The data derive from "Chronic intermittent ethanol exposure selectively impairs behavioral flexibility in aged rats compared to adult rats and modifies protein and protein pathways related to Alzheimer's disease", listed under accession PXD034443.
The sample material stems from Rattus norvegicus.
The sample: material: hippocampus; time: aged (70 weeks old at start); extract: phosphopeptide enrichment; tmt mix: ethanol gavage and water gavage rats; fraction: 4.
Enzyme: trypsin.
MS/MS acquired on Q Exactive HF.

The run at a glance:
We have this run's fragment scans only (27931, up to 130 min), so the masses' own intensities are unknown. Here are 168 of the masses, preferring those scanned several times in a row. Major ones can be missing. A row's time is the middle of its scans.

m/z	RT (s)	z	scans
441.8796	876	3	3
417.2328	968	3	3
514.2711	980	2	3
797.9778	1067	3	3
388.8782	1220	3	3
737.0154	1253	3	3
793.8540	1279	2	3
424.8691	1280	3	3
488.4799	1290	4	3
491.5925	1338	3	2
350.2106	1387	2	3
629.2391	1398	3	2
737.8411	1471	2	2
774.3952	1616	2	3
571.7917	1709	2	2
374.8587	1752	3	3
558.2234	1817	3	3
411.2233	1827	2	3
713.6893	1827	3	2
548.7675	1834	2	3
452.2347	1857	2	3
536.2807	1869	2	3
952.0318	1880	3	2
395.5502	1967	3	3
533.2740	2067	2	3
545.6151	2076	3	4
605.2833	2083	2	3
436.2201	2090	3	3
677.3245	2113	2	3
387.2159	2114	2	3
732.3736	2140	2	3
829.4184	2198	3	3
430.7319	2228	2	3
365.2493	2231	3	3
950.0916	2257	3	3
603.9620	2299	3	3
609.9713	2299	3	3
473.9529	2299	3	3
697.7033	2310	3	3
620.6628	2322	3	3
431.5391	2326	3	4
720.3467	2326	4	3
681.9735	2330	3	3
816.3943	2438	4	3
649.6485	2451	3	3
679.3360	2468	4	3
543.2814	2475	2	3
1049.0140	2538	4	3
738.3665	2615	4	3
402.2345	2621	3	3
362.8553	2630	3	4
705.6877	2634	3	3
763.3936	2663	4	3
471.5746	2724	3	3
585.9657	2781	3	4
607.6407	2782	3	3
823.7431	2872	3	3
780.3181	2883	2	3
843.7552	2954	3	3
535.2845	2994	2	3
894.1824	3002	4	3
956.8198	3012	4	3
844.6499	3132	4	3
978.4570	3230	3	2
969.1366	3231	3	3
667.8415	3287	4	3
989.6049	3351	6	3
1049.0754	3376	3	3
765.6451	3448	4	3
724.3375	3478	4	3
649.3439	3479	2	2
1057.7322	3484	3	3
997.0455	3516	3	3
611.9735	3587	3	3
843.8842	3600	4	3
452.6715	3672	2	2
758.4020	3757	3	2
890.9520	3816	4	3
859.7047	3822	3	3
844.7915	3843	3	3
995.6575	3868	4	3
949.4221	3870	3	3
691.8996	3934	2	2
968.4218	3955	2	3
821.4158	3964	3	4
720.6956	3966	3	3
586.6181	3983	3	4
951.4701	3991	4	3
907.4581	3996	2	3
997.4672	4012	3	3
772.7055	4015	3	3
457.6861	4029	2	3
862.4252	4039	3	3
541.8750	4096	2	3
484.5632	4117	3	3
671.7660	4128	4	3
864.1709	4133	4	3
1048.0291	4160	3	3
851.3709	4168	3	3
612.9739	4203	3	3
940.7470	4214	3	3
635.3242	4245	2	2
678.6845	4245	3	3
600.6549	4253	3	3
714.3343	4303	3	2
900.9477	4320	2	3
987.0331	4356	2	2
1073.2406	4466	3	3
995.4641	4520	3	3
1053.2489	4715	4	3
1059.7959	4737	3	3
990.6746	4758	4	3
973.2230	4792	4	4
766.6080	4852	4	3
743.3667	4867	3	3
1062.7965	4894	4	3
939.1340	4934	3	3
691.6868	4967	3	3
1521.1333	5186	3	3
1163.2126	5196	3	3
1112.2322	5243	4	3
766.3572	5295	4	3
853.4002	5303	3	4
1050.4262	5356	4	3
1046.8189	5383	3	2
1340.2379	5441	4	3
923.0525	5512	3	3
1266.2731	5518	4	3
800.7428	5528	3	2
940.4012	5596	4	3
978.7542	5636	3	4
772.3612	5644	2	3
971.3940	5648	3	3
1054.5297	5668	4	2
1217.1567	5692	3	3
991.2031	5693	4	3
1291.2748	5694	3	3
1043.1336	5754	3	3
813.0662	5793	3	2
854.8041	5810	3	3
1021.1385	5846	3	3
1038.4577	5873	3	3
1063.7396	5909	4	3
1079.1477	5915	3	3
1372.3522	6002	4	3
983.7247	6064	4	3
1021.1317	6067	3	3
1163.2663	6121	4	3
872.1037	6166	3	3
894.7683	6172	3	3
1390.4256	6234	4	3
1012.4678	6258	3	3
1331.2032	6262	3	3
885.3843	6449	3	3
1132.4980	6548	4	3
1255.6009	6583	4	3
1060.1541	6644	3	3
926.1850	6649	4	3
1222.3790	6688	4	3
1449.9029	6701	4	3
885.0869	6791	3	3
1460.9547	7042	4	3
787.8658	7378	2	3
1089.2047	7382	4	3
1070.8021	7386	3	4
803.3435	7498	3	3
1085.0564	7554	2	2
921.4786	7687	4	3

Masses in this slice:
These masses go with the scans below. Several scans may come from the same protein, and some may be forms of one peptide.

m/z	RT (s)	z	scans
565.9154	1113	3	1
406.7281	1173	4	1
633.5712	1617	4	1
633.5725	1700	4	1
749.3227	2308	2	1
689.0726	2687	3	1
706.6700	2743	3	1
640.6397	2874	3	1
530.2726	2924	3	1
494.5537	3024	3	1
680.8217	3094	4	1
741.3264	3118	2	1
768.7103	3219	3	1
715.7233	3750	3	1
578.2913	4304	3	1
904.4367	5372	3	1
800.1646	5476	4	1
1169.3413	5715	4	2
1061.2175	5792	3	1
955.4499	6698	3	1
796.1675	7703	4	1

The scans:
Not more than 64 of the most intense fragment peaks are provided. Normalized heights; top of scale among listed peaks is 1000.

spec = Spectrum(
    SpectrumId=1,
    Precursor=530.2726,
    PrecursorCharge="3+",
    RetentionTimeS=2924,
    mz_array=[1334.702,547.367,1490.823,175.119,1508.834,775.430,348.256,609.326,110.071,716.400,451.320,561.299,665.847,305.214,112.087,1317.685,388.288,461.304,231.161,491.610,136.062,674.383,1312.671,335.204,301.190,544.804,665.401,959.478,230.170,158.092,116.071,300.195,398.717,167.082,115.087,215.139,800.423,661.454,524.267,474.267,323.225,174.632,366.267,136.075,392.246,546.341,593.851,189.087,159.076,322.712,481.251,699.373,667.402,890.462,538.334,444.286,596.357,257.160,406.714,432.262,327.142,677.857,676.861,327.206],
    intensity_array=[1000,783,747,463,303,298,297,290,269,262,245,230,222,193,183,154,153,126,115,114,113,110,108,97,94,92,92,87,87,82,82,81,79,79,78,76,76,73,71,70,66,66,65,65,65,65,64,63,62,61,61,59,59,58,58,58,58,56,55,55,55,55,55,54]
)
Annotation: 175.119 [y1 +R], 474.267 [y4 +AEV], 561.299 [y5 +S], 674.383 [y6 +L], 775.430 [y7 +T], 890.462 [y8 +D], 231.161 [b1++ +(tmtpro)-R], 158.092 [y1-NH3], 257.160 [y2-NH3], 959.478 [y9-H3PO4], 301.190 [b3-H3PO4++], 716.400 [b4-H3PO4], 544.804 [b8-H3PO4++], 609.326 [b9-H3PO4++], 524.267 [precursor-H2O+++], 112.087 [imm. R-NH3], 305.214 [tag ion]
Candidate sequences:
  (tmtpro)-RAS(ph)DTLSAEVR [confident]
Source protein: Spectrin, beta, non-erythrocytic 4 (Sptbn4, A0A0G2K677)

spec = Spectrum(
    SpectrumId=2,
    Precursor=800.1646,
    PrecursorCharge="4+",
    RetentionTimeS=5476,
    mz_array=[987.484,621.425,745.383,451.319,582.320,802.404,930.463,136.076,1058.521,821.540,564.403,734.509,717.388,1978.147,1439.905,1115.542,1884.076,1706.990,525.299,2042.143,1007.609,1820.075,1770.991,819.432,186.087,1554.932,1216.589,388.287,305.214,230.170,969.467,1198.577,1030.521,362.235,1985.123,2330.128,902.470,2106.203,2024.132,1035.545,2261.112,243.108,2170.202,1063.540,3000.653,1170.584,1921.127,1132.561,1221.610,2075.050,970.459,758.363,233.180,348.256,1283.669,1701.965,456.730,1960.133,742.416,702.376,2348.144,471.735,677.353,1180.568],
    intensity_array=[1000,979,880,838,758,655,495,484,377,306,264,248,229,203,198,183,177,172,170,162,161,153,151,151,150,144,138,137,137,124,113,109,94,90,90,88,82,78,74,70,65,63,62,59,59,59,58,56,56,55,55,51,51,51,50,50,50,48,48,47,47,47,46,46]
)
Annotation: 451.319 [y1 +K(tmtpro)], 564.403 [y2 +I], 621.425 [y3 +G], 734.509 [y4 +L], 821.540 [y5 +S], 1007.609 [y7 +GE], 1439.905 [y8 +K(tmtpro)], 1554.932 [y9 +D], 1701.965 [y10 +M(ox)], 362.235 [b1 +(tmtpro)-G], 525.299 [b2 +Y], 582.320 [b3 +G], 745.383 [b4 +Y], 802.404 [b5 +G], 930.463 [b6 +Q], 987.484 [b7 +G], 1058.521 [b8 +A], 1115.542 [b9 +G], 1216.589 [b10 +T], 1770.991 [y11-H3PO4], 1884.076 [y12-H3PO4], 1985.123 [y13-H3PO4], 2042.143 [y14-H3PO4], 2170.202 [y16-H3PO4], 969.467 [b7-H2O], 970.459 [b7-NH3], 1198.577 [b10-H2O], 717.388 [a4], 902.470 [a6], 1030.521 [a8], 186.087 [internal-GQ], 243.108 [internal-GQG], 136.076 [imm. Y], 305.214 [tag ion]
Candidate sequences:
  (tmtpro)-GYGYGQGAGTLS(ph)M(ox)DK(tmtpro)GESLGIK(tmtpro) [confident]
Source protein: Cysteine and glycine-rich protein 1 (Csrp1, P47875)

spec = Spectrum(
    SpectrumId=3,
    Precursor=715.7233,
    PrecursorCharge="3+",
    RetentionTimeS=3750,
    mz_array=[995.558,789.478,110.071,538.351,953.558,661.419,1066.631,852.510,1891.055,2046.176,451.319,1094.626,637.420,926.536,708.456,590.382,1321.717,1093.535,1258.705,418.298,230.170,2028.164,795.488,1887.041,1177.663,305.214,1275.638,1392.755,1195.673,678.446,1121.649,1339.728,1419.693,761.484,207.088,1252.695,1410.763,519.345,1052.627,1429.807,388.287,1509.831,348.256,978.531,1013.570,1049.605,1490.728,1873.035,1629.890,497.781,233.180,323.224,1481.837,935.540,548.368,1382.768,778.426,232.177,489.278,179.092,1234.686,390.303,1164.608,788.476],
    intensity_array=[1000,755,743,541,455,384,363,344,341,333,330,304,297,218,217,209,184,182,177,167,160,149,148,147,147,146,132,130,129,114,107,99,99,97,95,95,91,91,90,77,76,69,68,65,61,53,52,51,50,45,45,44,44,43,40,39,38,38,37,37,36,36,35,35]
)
Annotation: 451.319 [y1 +K(tmtpro)], 538.351 [y2 +S], 637.420 [y3 +V], 708.456 [y4 +A], 795.488 [y5 +S], 852.510 [y6 +G], 953.558 [y7 +T], 1052.627 [y8 +V], 418.298 [b1 +(tmtpro)-I], 519.345 [b2 +T], 590.382 [b3 +A], 661.419 [b4 +A], 789.478 [b5 +Q], 926.536 [b6 +H], 1093.535 [b7 +S(ph)], 935.540 [y7-H2O], 1121.649 [y9-H3PO4], 1258.705 [y10-H3PO4], 1629.890 [y14-H3PO4], 995.558 [b7-H3PO4], 1094.626 [b8-H3PO4], 1195.673 [b9-H3PO4], 1275.638 [b9-H2O], 1252.695 [b10-H3PO4], 1339.728 [b11-H3PO4], 1419.693 [b11-H2O], 1410.763 [b12-H3PO4], 1490.728 [b12-H2O], 1509.831 [b13-H3PO4], 390.303 [a1], 761.484 [a5], 110.071 [imm. H], 305.214 [tag ion]
Candidate sequences:
  (tmtpro)-ITAAQHS(ph)VTGSAVSK(tmtpro) [confident]
Source protein: Phosphatidylinositol-binding clathrin assembly protein (Picalm, O55012)

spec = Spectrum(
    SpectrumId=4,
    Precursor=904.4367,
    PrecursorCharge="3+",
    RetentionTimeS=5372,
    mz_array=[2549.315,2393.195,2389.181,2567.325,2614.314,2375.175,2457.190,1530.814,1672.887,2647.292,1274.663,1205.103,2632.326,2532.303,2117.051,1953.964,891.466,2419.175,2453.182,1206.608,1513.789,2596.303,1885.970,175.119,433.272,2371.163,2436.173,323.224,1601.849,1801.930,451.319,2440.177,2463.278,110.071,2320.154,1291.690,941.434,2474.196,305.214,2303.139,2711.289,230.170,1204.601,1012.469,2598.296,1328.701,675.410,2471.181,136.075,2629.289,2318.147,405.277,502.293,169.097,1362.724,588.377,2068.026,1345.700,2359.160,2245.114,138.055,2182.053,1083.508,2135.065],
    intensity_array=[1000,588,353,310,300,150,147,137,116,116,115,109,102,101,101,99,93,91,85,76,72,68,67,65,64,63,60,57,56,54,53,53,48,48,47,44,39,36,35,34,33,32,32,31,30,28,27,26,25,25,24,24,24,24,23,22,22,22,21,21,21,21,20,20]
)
Annotation: 175.119 [y1 +R], 891.466 [y8], 1291.690 [y11 +PFR], 1362.724 [y12 +A], 1530.814 [y14 +PA], 1601.849 [y15 +A], 1672.887 [y16 +A], 1801.930 [y17 +E], 433.272 [b1 +(tmtpro)-Q], 1274.663 [y11-NH3], 1345.700 [y12-NH3], 1513.789 [y14-NH3], 941.434 [b5-H3PO4], 1012.469 [b6-H3PO4], 1083.508 [b7-H3PO4], 405.277 [a1], 2711.289 [precursor], 136.075 [imm. Y], 305.214 [tag ion]
Candidate sequences:
  (tmtpro)-QYS(ph)M(ox)EAAPAAPFRPSQGFLSR [fairly confident]
Source protein: Ras/Rap GTPase-activating protein SynGAP (Syngap1, Q9QUH6)

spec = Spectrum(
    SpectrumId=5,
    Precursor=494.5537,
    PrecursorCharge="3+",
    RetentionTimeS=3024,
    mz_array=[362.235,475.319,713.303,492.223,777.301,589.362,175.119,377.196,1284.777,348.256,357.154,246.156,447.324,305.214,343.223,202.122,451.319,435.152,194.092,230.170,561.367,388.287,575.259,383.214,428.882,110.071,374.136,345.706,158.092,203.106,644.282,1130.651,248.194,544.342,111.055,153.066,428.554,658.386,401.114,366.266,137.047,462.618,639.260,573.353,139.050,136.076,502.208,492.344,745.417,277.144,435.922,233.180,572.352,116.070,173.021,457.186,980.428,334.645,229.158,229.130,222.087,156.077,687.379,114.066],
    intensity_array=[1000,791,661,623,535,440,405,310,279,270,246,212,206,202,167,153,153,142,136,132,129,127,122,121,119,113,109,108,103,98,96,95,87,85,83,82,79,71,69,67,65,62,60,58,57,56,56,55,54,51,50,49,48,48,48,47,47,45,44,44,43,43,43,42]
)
Annotation: 175.119 [y1 +R], 246.156 [y2 +A], 377.196 [y3 +M], 492.223 [y4 +D], 639.260 [y5 +M(ox)], 362.235 [b1 +(tmtpro)-G], 475.319 [b2 +L], 589.362 [b3 +N], 158.092 [y1-NH3], 229.130 [y2-NH3], 575.259 [y5-CH4SO], 658.386 [b4-H2O], 745.417 [b5-H3PO4], 447.324 [a2], 561.367 [a3], 305.214 [tag ion]
Candidate sequences:
  (tmtpro)-GLNSS(ph)M(ox)DMAR [tentative]
  (tmtpro)-GLNS(ph)SM(ox)DMAR [tentative]
The doubt is over which residue is modified.
Source protein: Ras/Rap GTPase-activating protein SynGAP (Syngap1, Q9QUH6)

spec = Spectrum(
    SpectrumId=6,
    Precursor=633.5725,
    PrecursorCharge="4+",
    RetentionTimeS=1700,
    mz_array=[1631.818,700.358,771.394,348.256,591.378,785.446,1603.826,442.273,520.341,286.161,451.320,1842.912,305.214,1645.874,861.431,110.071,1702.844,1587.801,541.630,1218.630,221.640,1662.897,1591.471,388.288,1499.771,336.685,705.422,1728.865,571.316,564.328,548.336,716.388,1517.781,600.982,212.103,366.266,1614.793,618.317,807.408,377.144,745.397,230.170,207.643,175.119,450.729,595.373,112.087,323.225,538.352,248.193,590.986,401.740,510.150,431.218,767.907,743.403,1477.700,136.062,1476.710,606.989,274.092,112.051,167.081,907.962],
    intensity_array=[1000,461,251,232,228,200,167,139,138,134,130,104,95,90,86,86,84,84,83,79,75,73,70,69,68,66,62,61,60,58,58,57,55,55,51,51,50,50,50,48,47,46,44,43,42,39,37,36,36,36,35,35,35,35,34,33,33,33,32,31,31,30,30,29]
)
Annotation: 451.320 [y1 +K(tmtpro)], 618.317 [y2 +S(ph)], 450.729 [y5++ +PNA], 442.273 [b1 +(tmtpro)-H], 221.640 [b1++], 571.316 [b2 +E], 286.161 [b2++], 700.358 [b3 +E], 771.394 [b4 +A], 1218.630 [b8], 1517.781 [b11 +PTT], 1631.818 [b12 +N], 1728.865 [b13 +P], 1842.912 [b14 +N], 520.341 [y2-H3PO4], 591.378 [y3-H3PO4], 705.422 [y4-H3PO4], 401.740 [y5-H3PO4++], 1662.897 [y13-H3PO4], 1499.771 [b11-H2O], 1614.793 [b12-NH3], 807.408 [b12-H2O++], 743.403 [a4], 1603.826 [a12], 212.103 [internal-NP], 110.071 [imm. H], 112.087 [imm. R-NH3], 305.214 [tag ion]
Candidate sequences:
  (tmtpro)-HEEAPGHRPTTNPNAS(ph)K(tmtpro) [confident]
Source protein: Cysteine and glycine-rich protein 1 (Csrp1, P47875)

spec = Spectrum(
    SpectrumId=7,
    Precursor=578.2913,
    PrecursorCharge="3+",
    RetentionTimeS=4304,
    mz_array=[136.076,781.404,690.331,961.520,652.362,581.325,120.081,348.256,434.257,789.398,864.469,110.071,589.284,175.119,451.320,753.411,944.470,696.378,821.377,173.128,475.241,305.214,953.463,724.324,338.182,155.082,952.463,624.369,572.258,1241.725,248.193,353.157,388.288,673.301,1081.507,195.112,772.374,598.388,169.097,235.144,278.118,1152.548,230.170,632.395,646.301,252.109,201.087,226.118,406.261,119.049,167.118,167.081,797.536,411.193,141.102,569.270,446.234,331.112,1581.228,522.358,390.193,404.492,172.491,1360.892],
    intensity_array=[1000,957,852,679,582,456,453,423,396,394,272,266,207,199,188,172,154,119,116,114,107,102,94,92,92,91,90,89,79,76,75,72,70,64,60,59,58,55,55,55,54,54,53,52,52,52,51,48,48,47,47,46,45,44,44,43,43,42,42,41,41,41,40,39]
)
Annotation: 175.119 [y1 +R], 338.182 [y2 +Y], 475.241 [y3 +H], 589.284 [y4 +N], 690.331 [y5 +T], 789.398 [y6 +V], 952.463 [y7 +Y], 1081.507 [y8 +E], 1152.548 [y9 +A], 434.257 [b1 +(tmtpro)-E], 581.325 [b2 +F], 652.362 [b3 +A], 781.404 [b4 +E], 944.470 [b5 +Y], 572.258 [y4-NH3], 673.301 [y5-NH3], 772.374 [y6-NH3], 406.261 [a1], 624.369 [a3], 753.411 [a4], 201.087 [internal-AE], 252.109 [internal-NH], 353.157 [internal-TNH], 110.071 [imm. H], 120.081 [imm. F], 136.076 [imm. Y], 305.214 [tag ion], 953.463 [y7 isotope]
Candidate sequences:
  (tmtpro)-EFAEYVTNHYR [confident]
Source protein: Ras/Rap GTPase-activating protein SynGAP (Syngap1, Q9QUH6)

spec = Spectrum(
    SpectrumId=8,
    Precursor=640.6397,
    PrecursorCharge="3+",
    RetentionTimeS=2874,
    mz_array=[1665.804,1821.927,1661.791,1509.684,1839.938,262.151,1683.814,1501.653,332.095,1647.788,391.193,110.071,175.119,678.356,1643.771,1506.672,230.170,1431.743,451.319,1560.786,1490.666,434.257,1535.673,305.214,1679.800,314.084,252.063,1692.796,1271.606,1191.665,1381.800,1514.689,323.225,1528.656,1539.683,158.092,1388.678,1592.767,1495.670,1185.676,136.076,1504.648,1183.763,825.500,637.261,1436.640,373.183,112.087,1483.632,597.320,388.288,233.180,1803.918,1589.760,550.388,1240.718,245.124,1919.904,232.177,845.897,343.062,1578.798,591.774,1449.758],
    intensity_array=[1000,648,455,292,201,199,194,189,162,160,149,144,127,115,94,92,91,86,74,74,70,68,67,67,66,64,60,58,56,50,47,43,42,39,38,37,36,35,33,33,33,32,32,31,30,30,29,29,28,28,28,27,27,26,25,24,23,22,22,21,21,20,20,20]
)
Annotation: 175.119 [y1 +R], 262.151 [y2 +S], 391.193 [y3 +E], 637.261 [y5 +MD], 434.257 [b1 +(tmtpro)-E], 597.320 [b2 +Y], 158.092 [y1-NH3], 245.124 [y2-NH3], 373.183 [y3-H2O], 1388.678 [y9-H3PO4], 1185.676 [b5-H3PO4], 1431.743 [b7-H3PO4], 1560.786 [b8-H3PO4], 1919.904 [precursor], 112.087 [imm. R-NH3], 136.076 [imm. Y], 305.214 [tag ion]
Candidate sequences:
  (tmtpro)-EYSK(tmtpro)S(ph)MDESR [tentative]
  (tmtpro)-EYS(ph)K(tmtpro)SMDESR [tentative]
The doubt is over which residue is modified.
Source protein: Ras/Rap GTPase-activating protein SynGAP (Syngap1, Q9QUH6)

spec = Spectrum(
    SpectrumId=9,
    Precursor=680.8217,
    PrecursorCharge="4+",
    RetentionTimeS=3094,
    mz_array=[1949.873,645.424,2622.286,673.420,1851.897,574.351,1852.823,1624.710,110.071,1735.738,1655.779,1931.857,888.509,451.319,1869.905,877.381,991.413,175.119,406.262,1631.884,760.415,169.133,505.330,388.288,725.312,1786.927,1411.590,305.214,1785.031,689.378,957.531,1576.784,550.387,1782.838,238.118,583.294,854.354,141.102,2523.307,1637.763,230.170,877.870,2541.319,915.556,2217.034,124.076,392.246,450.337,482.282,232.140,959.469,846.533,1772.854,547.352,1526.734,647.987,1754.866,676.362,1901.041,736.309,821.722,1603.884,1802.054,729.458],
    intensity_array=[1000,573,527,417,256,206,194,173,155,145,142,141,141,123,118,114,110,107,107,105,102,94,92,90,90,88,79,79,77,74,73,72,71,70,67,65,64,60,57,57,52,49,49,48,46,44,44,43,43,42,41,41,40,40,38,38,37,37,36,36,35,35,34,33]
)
Annotation: 175.119 [y1 +R], 232.140 [y2 +G], 482.282 [y4 +HL], 725.312 [y5 +Y(ph)], 854.354 [y6 +E], 991.413 [y7 +H], 1411.590 [y11], 1624.710 [y13 +GR], 877.381 [y14++ +E], 1852.823 [y15 +V], 1949.873 [y16 +P], 406.262 [b1 +(tmtpro)-T], 505.330 [b2 +V], 1735.738 [y14-H2O], 1931.857 [y16-H2O], 2217.034 [y19-H3PO4], 574.351 [b3-H3PO4], 673.420 [b4-H3PO4], 1631.884 [b13-H3PO4], 110.071 [imm. H], 305.214 [tag ion]
Candidate sequences:
  (tmtpro)-TVS(ph)VPVEGRPHGEHEY(ph)HLGR [confident]
Source protein: Ras/Rap GTPase-activating protein SynGAP (Syngap1, Q9QUH6)

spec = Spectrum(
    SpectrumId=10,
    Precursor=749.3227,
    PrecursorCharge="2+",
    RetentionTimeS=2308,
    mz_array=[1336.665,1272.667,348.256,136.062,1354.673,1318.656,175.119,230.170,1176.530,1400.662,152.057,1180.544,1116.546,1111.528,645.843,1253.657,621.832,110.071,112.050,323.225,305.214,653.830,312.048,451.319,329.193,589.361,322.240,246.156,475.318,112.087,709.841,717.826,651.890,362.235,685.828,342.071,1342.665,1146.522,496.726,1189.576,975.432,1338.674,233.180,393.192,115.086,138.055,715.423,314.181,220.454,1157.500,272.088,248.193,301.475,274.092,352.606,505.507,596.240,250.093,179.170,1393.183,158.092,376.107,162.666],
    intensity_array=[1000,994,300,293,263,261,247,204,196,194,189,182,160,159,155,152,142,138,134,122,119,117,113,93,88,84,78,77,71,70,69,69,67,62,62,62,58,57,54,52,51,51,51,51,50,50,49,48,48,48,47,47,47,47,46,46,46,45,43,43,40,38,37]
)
Annotation: 175.119 [y1 +R], 246.156 [y2 +A], 393.192 [y3 +M(ox)], 362.235 [b1 +(tmtpro)-G], 475.318 [b2 +L], 589.361 [b3 +N], 158.092 [y1-NH3], 329.193 [y3-CH4SO], 112.087 [imm. R-NH3], 305.214 [tag ion]
Candidate sequences:
  (tmtpro)-GLNS(ph)SM(ox)DM(ox)AR [tentative]
  (tmtpro)-GLNSS(ph)M(ox)DM(ox)AR [tentative]
The doubt is over which residue is modified.
Source protein: Ras/Rap GTPase-activating protein SynGAP (Syngap1, Q9QUH6)

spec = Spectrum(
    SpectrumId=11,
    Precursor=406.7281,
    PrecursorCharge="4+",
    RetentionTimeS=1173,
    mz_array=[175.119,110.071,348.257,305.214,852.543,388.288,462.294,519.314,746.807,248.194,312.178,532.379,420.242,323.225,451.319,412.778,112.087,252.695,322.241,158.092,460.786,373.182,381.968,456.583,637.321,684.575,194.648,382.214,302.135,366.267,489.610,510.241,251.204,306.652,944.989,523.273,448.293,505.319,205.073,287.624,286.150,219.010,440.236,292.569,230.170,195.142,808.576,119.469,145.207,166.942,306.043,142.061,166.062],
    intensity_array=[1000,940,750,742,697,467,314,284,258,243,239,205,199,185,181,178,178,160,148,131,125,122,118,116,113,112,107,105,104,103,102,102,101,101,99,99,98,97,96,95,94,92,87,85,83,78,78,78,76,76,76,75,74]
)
Annotation: 175.119 [y1 +R], 312.178 [y2 +H], 440.236 [y3 +Q], 420.242 [b1 +(tmtpro)-D], 852.543 [b2 +K(tmtpro)], 462.294 [b3++ +A], 519.314 [b4++ +N], 158.092 [y1-NH3], 523.273 [y4-CH4SO], 110.071 [imm. H], 112.087 [imm. R-NH3], 305.214 [tag ion]
Candidate sequences:
  (tmtpro)-DK(tmtpro)ANM(ox)QHR [confident]
Source protein: Heterogeneous nuclear ribonucleoprotein H (Hnrnph1, Q8VHV7) (or a close relative)

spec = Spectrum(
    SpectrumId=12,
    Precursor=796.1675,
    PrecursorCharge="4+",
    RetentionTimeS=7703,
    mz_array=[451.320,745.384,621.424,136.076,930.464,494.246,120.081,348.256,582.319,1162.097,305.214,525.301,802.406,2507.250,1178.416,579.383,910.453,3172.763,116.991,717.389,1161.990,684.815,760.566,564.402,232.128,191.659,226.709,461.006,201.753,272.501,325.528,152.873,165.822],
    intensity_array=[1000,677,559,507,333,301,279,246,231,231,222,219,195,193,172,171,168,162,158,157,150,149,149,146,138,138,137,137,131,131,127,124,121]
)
Annotation: 451.320 [y1 +K(tmtpro)], 564.402 [y2 +I], 621.424 [y3 +G], 525.301 [b2 +(tmtpro)-GY], 582.319 [b3 +G], 745.384 [b4 +Y], 802.406 [b5 +G], 930.464 [b6 +Q], 717.389 [a4], 136.076 [imm. Y], 305.214 [tag ion]
Candidate sequences:
  (tmtpro)-GYGYGQGAGTLSMDK(tmtpro)GES(ph)LGIK(tmtpro) [tentative]
  (tmtpro)-GYGYGQGAGTLS(ph)MDK(tmtpro)GESLGIK(tmtpro) [doubtful]
  (tmtpro)-GYGYGQGAGT(ph)LSMDK(tmtpro)GESLGIK(tmtpro) [doubtful]
The doubt is over which residue is modified.
Source protein: Cysteine and glycine-rich protein 1 (Csrp1, P47875)

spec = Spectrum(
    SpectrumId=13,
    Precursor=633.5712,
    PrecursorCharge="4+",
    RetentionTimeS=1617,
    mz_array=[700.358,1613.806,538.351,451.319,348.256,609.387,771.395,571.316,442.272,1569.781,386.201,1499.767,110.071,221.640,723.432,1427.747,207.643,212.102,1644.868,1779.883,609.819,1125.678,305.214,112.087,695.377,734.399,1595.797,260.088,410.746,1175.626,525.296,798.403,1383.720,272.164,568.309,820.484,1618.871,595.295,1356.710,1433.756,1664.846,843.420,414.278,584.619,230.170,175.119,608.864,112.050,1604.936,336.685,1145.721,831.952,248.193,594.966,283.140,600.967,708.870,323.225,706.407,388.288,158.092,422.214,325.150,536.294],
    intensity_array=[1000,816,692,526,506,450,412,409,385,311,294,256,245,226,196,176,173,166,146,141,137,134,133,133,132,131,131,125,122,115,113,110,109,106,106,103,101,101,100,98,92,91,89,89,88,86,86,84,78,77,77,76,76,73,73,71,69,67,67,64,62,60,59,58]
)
Same precursor as scan 6. A modification may sit on another residue here, which would move the fragments between the two sites. Shared peaks include scan 6's b1, b1++, b2, b3, b4 and y1.
Annotation: 451.319 [y1 +K(tmtpro)], 538.351 [y2 +S], 609.387 [y3 +A], 723.432 [y4 +N], 820.484 [y5 +P], 410.746 [y5++], 442.272 [b1 +(tmtpro)-H], 221.640 [b1++], 571.316 [b2 +E], 700.358 [b3 +E], 771.395 [b4 +A], 386.201 [b4++], 609.819 [b8++], 708.870 [b10++ +PT], 706.407 [y4-NH3], 831.952 [y13-H3PO4++], 1499.767 [b11-H3PO4], 1613.806 [b12-H3PO4], 414.278 [a1], 212.102 [internal-NP], 283.140 [internal-PNA], 110.071 [imm. H], 112.087 [imm. R-NH3], 305.214 [tag ion]
Candidate sequences:
  (tmtpro)-HEEAPGHRPTT(ph)NPNASK(tmtpro) [fairly confident]
  (tmtpro)-HEEAPGHRPT(ph)TNPNASK(tmtpro) [doubtful]
The doubt is over which residue is modified.
Source protein: Cysteine and glycine-rich protein 1 (Csrp1, P47875)

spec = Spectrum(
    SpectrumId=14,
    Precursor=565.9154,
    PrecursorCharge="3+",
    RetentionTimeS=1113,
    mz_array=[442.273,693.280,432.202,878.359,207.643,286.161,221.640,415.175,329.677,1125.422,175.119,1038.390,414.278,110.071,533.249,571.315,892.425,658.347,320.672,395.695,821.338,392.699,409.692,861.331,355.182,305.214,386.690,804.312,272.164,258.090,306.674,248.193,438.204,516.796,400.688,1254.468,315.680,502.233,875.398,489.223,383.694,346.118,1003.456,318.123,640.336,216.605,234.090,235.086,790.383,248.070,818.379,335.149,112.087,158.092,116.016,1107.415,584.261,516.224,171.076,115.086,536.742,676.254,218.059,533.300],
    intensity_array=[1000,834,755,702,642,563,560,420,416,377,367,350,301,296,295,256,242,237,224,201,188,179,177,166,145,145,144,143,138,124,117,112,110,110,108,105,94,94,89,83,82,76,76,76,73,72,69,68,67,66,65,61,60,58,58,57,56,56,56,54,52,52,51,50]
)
Annotation: 175.119 [y1 +R], 335.149 [y2 +C(cam)], 432.202 [y3 +P], 216.605 [y3++], 533.249 [y4 +T], 693.280 [y5 +C(cam)], 821.338 [y6 +Q], 878.359 [y7 +G], 1038.390 [y8 +C(cam)], 1125.422 [y9 +S], 1254.468 [y10 +E], 442.273 [b1 +(tmtpro)-H], 221.640 [b1++], 571.315 [b2 +E], 286.161 [b2++], 658.347 [b3 +S], 329.677 [b3++], 818.379 [b4 +C(cam)], 409.692 [b4++], 875.398 [b5 +G], 438.204 [b5++], 1003.456 [b6 +Q], 502.233 [b6++], 158.092 [y1-NH3], 318.123 [y2-NH3], 415.175 [y3-NH3], 516.224 [y4-NH3], 676.254 [y5-NH3], 804.312 [y6-NH3], 861.331 [y7-NH3], 1107.415 [y9-H2O], 640.336 [b3-H2O], 320.672 [b3-H2O++], 400.688 [b4-H2O++], 414.278 [a1], 790.383 [a4], 218.059 [internal-C(cam)G], 248.070 [internal-SC(cam)], 258.090 [internal-PC(cam)], 346.118 [internal-C(cam)GQ], 110.071 [imm. H], 112.087 [imm. R-NH3], 305.214 [tag ion]
Candidate sequences:
  (tmtpro)-HESC(cam)GQC(cam)TPC(cam)R [confident]
Source protein: NADH dehydrogenase [ubiquinone] flavoprotein 1, mitochondrial (Ndufv1, A0A8I6ALF5)

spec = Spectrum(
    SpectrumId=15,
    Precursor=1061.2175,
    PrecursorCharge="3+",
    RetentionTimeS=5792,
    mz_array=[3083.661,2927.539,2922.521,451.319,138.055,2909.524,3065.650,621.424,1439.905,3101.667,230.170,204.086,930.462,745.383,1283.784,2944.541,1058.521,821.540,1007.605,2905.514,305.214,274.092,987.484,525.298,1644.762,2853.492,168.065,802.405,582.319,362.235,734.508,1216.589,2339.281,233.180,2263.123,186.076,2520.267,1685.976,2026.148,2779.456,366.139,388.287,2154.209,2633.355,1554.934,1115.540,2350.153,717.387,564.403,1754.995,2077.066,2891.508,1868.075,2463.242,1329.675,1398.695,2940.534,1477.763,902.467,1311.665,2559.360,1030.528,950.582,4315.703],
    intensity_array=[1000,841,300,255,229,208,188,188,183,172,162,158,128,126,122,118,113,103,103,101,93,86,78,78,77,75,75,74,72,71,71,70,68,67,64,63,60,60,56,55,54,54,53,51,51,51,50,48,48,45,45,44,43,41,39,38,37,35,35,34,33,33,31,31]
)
Compared with scan 2, this peptide measures about 16.00 Da lighter. The peaks in common include scan 2's y1, y2, y3, y4, y5, y7, y8 and y9. Shifted by that mass: that scan's y10 to 1685.976.
Annotation: 451.319 [y1 +K(tmtpro)], 564.403 [y2 +I], 621.424 [y3 +G], 734.508 [y4 +L], 821.540 [y5 +S], 950.582 [y6 +E], 1007.605 [y7 +G], 1439.905 [y8 +K(tmtpro)], 1554.934 [y9 +D], 1685.976 [y10 +M], 362.235 [b1 +(tmtpro)-G], 525.298 [b2 +Y], 582.319 [b3 +G], 745.383 [b4 +Y], 802.405 [b5 +G], 930.462 [b6 +Q], 987.484 [b7 +G], 1058.521 [b8 +A], 1115.540 [b9 +G], 1216.589 [b10 +T], 1329.675 [b11 +L], 1754.995 [y11-H3PO4], 1868.075 [y12-H3PO4], 2026.148 [y14-H3PO4], 2154.209 [y16-H3PO4], 2339.281 [y18-H3PO4], 2559.360 [y20-H3PO4], 1311.665 [b11-H2O], 1398.695 [b12-H3PO4], 1644.762 [b14-H3PO4], 2077.066 [b15-H3PO4], 2263.123 [b17-H3PO4], 2350.153 [b18-H3PO4], 2463.242 [b19-H3PO4], 2520.267 [b20-H3PO4], 2633.355 [b21-H3PO4], 717.387 [a4], 902.467 [a6], 1030.528 [a8], 305.214 [tag ion]
Candidate sequences:
  (tmtpro)-GYGYGQGAGTLS(ph)MDK(tmtpro)GESLGIK(tmtpro) [confident]
Source protein: Cysteine and glycine-rich protein 1 (Csrp1, P47875)

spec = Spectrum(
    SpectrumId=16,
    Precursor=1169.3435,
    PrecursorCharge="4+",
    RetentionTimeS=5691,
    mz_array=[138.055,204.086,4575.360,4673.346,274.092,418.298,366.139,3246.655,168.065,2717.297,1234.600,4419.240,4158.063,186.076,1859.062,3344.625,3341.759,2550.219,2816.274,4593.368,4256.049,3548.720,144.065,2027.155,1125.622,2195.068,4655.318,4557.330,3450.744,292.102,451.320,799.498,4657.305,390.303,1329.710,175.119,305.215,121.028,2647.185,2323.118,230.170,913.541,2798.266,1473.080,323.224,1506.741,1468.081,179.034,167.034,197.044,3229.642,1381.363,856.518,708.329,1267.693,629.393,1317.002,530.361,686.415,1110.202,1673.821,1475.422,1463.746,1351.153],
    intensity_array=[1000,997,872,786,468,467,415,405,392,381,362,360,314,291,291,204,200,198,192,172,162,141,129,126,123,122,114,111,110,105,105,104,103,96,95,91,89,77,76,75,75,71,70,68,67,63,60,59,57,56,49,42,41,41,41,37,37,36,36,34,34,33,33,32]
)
Annotation: 175.119 [y1 +R], 1234.600 [y13], 2816.274 [y27], 418.298 [b1 +(tmtpro)-L], 629.393 [b3 +PN], 686.415 [b4 +G], 799.498 [b5 +L], 856.518 [b6 +G], 913.541 [b7 +G], 1125.622 [b9 +PN(deam)], 1329.710 [b11 +GF], 1859.062 [b13 +PK(tmtpro)], 2027.155 [b15 +PA], 2195.068 [y22-H3PO4], 2550.219 [y25-H3PO4], 2798.266 [y27-H2O], 390.303 [a1], 305.215 [tag ion]
Candidate sequences:
  (tmtpro)-LPNGLGGPN(deam)GFPK(tmtpro)PAPEEGPPELNRQS(ph)PNSSSAATSVASR [fairly confident]
Source protein: Probable E3 ubiquitin-protein ligase IRF2BPL (Irf2bpl, Q5EIC4)

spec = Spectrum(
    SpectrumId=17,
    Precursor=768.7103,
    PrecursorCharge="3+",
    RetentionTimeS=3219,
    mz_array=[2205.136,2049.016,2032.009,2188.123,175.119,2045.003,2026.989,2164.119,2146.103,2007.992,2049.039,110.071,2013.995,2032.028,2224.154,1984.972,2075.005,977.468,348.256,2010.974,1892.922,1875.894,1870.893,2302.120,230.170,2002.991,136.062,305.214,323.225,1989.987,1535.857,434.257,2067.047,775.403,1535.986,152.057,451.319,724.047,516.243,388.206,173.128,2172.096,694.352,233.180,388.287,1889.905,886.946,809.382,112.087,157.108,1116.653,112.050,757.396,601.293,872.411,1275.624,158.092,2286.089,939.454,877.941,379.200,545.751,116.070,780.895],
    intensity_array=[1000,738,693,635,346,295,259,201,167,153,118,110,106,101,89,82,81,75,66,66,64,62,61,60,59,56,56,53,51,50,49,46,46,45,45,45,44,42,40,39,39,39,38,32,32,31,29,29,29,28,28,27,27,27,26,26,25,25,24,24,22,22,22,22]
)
Annotation: 175.119 [y1 +R], 775.403 [y6], 388.206 [y6++], 434.257 [b1 +(tmtpro)-E], 1116.653 [b4 +YSK(tmtpro)], 157.108 [y1-H2O], 158.092 [y1-NH3], 757.396 [y6-H2O], 379.200 [y6-H2O++], 545.751 [y9-H3PO4++], 886.946 [y12-H3PO4++], 780.895 [b8-H3PO4++], 2032.028 [b12-H3PO4], 112.087 [imm. R-NH3], 305.214 [tag ion]
Candidate sequences:
  (tmtpro)-EYSK(tmtpro)S(ph)MDESRLDR [fairly confident]
Source protein: Ras/Rap GTPase-activating protein SynGAP (Syngap1, Q9QUH6)

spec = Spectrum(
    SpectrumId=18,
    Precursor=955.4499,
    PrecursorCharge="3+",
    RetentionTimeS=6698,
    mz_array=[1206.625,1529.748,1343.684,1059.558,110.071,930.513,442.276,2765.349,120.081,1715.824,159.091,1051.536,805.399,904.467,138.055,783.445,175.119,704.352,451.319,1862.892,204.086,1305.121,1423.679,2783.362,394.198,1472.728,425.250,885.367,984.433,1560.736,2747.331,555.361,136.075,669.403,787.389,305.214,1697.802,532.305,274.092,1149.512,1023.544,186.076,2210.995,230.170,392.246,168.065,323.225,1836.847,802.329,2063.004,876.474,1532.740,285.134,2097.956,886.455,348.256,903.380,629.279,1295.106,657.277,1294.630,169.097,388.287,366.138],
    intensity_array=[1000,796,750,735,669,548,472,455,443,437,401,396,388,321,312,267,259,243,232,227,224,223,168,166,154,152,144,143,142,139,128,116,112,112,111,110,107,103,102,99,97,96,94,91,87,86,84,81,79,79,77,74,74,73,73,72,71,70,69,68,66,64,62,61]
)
Annotation: 175.119 [y1 +R], 442.276 [y4 +PAV], 555.361 [y5 +L], 669.403 [y6 +N], 783.445 [y7 +N], 930.513 [y8 +F], 1059.558 [y9 +E], 1206.625 [y10 +F], 1343.684 [y11 +H], 1472.728 [y12 +E], 1529.748 [y13 +G], 1715.824 [y14 +W], 1862.892 [y15 +F], 2063.004 [y17 +TV], 392.246 [b1 +(tmtpro)-S], 802.329 [b5], 903.380 [b6 +T], 1149.512 [b8 +VF], 425.250 [y4-NH3], 1697.802 [y14-H2O], 532.305 [b3-H3PO4], 704.352 [b5-H3PO4], 805.399 [b6-H3PO4], 885.367 [b6-H2O], 904.467 [b7-H3PO4], 984.433 [b7-H2O], 1051.536 [b8-H3PO4], 1294.630 [b10-H3PO4], 1423.679 [b11-H3PO4], 1560.736 [b12-H3PO4], 1836.847 [b14-H3PO4], 2097.956 [b16-H3PO4], 169.097 [internal-PA], 285.134 [internal-HF], 110.071 [imm. H], 120.081 [imm. F], 159.091 [imm. W], 305.214 [tag ion]
Candidate sequences:
  (tmtpro)-SAS(ph)GDTVFWGEHFEFNNLPAVR [fairly confident]
  (tmtpro)-S(ph)ASGDTVFWGEHFEFNNLPAVR [doubtful]
The doubt is over which residue is modified.
Source protein: Ras/Rap GTPase-activating protein SynGAP (Syngap1, Q9QUH6)

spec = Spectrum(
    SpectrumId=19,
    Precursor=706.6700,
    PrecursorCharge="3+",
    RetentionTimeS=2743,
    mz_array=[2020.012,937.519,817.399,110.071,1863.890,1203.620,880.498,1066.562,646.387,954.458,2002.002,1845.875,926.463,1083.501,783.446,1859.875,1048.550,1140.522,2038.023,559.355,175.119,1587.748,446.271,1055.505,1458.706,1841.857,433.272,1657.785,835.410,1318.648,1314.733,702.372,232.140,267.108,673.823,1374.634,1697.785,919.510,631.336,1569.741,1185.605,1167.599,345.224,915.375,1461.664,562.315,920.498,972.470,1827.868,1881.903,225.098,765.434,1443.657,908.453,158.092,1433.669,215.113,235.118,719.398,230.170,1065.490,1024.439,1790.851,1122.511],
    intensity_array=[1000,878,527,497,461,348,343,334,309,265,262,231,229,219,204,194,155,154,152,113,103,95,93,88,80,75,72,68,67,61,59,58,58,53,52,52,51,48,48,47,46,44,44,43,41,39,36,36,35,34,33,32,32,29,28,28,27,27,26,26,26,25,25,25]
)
Annotation: 175.119 [y1 +R], 232.140 [y2 +G], 345.224 [y3 +L], 446.271 [y4 +T], 559.355 [y5 +L], 646.387 [y6 +S], 783.446 [y7 +H], 880.498 [y8 +P], 937.519 [y9 +G], 1066.562 [y10 +E], 1203.620 [y11 +H], 1318.648 [y12 +D], 433.272 [b1 +(tmtpro)-Q], 562.315 [b2 +E], 915.375 [b5 +S(ph)AD], 158.092 [y1-NH3], 215.113 [y2-NH3], 765.434 [y7-H2O], 919.510 [y9-H2O], 920.498 [y9-NH3], 1048.550 [y10-H2O], 1185.605 [y11-H2O], 1458.706 [y14-H3PO4], 1587.748 [y15-H3PO4], 631.336 [b3-H3PO4], 702.372 [b4-H3PO4], 817.399 [b5-H3PO4], 954.458 [b6-H3PO4], 1083.501 [b7-H3PO4], 1140.522 [b8-H3PO4], 1374.634 [b10-H3PO4], 1461.664 [b11-H3PO4], 225.098 [internal-HS], 235.118 [internal-PH], 267.108 [internal-HE], 110.071 [imm. H]
Candidate sequences:
  (tmtpro)-QES(ph)ADHEGPHSLTLGR [confident]
Source protein: Spectrin, beta, non-erythrocytic 4 (Sptbn4, A0A0G2K677)

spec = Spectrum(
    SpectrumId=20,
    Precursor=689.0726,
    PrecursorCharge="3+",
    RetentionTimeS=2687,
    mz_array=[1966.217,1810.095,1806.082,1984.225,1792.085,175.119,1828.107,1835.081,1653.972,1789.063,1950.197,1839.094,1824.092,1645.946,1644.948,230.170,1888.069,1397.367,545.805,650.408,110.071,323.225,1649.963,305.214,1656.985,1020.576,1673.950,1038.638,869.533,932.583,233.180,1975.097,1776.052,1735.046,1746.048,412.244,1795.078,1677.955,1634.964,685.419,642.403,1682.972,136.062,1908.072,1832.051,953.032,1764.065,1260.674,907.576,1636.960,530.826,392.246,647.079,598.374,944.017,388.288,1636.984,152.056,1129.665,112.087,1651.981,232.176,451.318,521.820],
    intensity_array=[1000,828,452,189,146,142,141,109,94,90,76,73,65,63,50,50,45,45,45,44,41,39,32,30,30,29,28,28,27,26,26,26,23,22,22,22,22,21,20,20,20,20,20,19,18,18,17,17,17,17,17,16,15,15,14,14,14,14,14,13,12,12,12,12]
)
Annotation: 175.119 [y1 +R], 932.583 [y5], 530.826 [y6++ +Q], 1776.052 [b7], 521.820 [y6-H2O++], 1129.665 [y7-H3PO4], 907.576 [b3-H3PO4], 1644.948 [b6-H2O], 1645.946 [b6-NH3], 112.087 [imm. R-NH3], 305.214 [tag ion]
Candidate sequences:
  (tmtpro)-TK(tmtpro)S(ph)QPK(tmtpro)LDR [leaning]
  (tmtpro)-T(ph)K(tmtpro)SQPK(tmtpro)LDR [doubtful]
The doubt is over which residue is modified.
Source protein: Ras/Rap GTPase-activating protein SynGAP (Syngap1, Q9QUH6)

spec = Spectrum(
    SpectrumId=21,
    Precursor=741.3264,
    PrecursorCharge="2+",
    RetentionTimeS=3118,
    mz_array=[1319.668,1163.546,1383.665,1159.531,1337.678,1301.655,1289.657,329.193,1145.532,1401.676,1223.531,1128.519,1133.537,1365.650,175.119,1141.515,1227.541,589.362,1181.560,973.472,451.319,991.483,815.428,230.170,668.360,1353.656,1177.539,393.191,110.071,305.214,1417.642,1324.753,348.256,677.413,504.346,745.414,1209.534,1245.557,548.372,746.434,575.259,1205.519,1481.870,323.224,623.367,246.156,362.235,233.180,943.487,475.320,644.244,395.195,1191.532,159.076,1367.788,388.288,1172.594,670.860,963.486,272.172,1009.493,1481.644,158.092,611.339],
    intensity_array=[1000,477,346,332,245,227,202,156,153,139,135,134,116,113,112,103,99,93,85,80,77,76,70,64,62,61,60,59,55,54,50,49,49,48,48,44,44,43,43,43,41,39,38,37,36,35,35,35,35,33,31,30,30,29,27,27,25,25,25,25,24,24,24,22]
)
Annotation: 175.119 [y1 +R], 246.156 [y2 +A], 393.191 [y3 +M(ox)], 362.235 [b1 +(tmtpro)-G], 475.320 [b2 +L], 589.362 [b3 +N], 158.092 [y1-NH3], 329.193 [y3-CH4SO], 575.259 [y5-CH4SO], 745.414 [b5-H3PO4], 991.483 [b7-H3PO4], 1481.644 [precursor], 305.214 [tag ion]
Candidate sequences:
  (tmtpro)-GLNSS(ph)MDM(ox)AR [tentative]
  (tmtpro)-GLNS(ph)SMDM(ox)AR [tentative]
The doubt is over which residue is modified.
Source protein: Ras/Rap GTPase-activating protein SynGAP (Syngap1, Q9QUH6)

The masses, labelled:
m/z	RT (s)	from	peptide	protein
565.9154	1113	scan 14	(tmtpro)-HESC(cam)GQC(cam)TPC(cam)R	Ndufv1
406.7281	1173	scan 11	(tmtpro)-DK(tmtpro)ANM(ox)QHR	Hnrnph1 (or a close relative)
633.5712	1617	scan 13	(tmtpro)-HEEAPGHRPTT(ph)NPNASK(tmtpro) (site uncertain)	Csrp1
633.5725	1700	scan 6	(tmtpro)-HEEAPGHRPTTNPNAS(ph)K(tmtpro)	Csrp1
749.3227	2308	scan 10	(tmtpro)-GLNS(ph)SM(ox)DM(ox)AR (site uncertain)	Syngap1
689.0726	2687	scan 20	(tmtpro)-TK(tmtpro)S(ph)QPK(tmtpro)LDR (site uncertain)	Syngap1
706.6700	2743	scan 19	(tmtpro)-QES(ph)ADHEGPHSLTLGR	Sptbn4
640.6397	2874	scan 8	(tmtpro)-EYSK(tmtpro)S(ph)MDESR (site uncertain)	Syngap1
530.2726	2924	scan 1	(tmtpro)-RAS(ph)DTLSAEVR	Sptbn4
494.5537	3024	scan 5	(tmtpro)-GLNSS(ph)M(ox)DMAR (site uncertain)	Syngap1
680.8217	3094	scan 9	(tmtpro)-TVS(ph)VPVEGRPHGEHEY(ph)HLGR	Syngap1
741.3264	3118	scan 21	(tmtpro)-GLNSS(ph)MDM(ox)AR (site uncertain)	Syngap1
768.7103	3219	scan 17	(tmtpro)-EYSK(tmtpro)S(ph)MDESRLDR	Syngap1
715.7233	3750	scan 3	(tmtpro)-ITAAQHS(ph)VTGSAVSK(tmtpro)	Picalm
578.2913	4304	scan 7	(tmtpro)-EFAEYVTNHYR	Syngap1
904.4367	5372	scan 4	(tmtpro)-QYS(ph)M(ox)EAAPAAPFRPSQGFLSR	Syngap1
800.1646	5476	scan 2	(tmtpro)-GYGYGQGAGTLS(ph)M(ox)DK(tmtpro)GESLGIK(tmtpro)	Csrp1
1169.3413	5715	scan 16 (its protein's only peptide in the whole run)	(tmtpro)-LPNGLGGPN(deam)GFPK(tmtpro)PAPEEGPPELNRQS(ph)PNSSSAATSVASR	Irf2bpl (rests on one peptide)
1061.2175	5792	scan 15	(tmtpro)-GYGYGQGAGTLS(ph)MDK(tmtpro)GESLGIK(tmtpro)	Csrp1
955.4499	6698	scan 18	(tmtpro)-SAS(ph)GDTVFWGEHFEFNNLPAVR (site uncertain)	Syngap1
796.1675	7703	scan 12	(tmtpro)-GYGYGQGAGTLSMDK(tmtpro)GES(ph)LGIK(tmtpro) (site uncertain)	Csrp1

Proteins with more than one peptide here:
- Scans 1 and 19: 2 peptides of Spectrin, beta, non-erythrocytic 4 (Sptbn4, A0A0G2K677). These scans cover residues 2207-2217 and 2314-2329 of its 2609 residues.
- Scans 2, 6, 12, 13 and 15: 2 peptides of Cysteine and glycine-rich protein 1 (Csrp1, P47875). These scans cover residues 70-108 of its 193 residues.
- Scans 4, 5, 7, 8, 9, 10, 17, 18, 20 and 21: 8 peptides of Ras/Rap GTPase-activating protein SynGAP (Syngap1, Q9QUH6). These scans cover residues 85-104, 115-135, 144-152, 300-321, 419-429, 776-785 and 1182-1194 of its 1308 residues.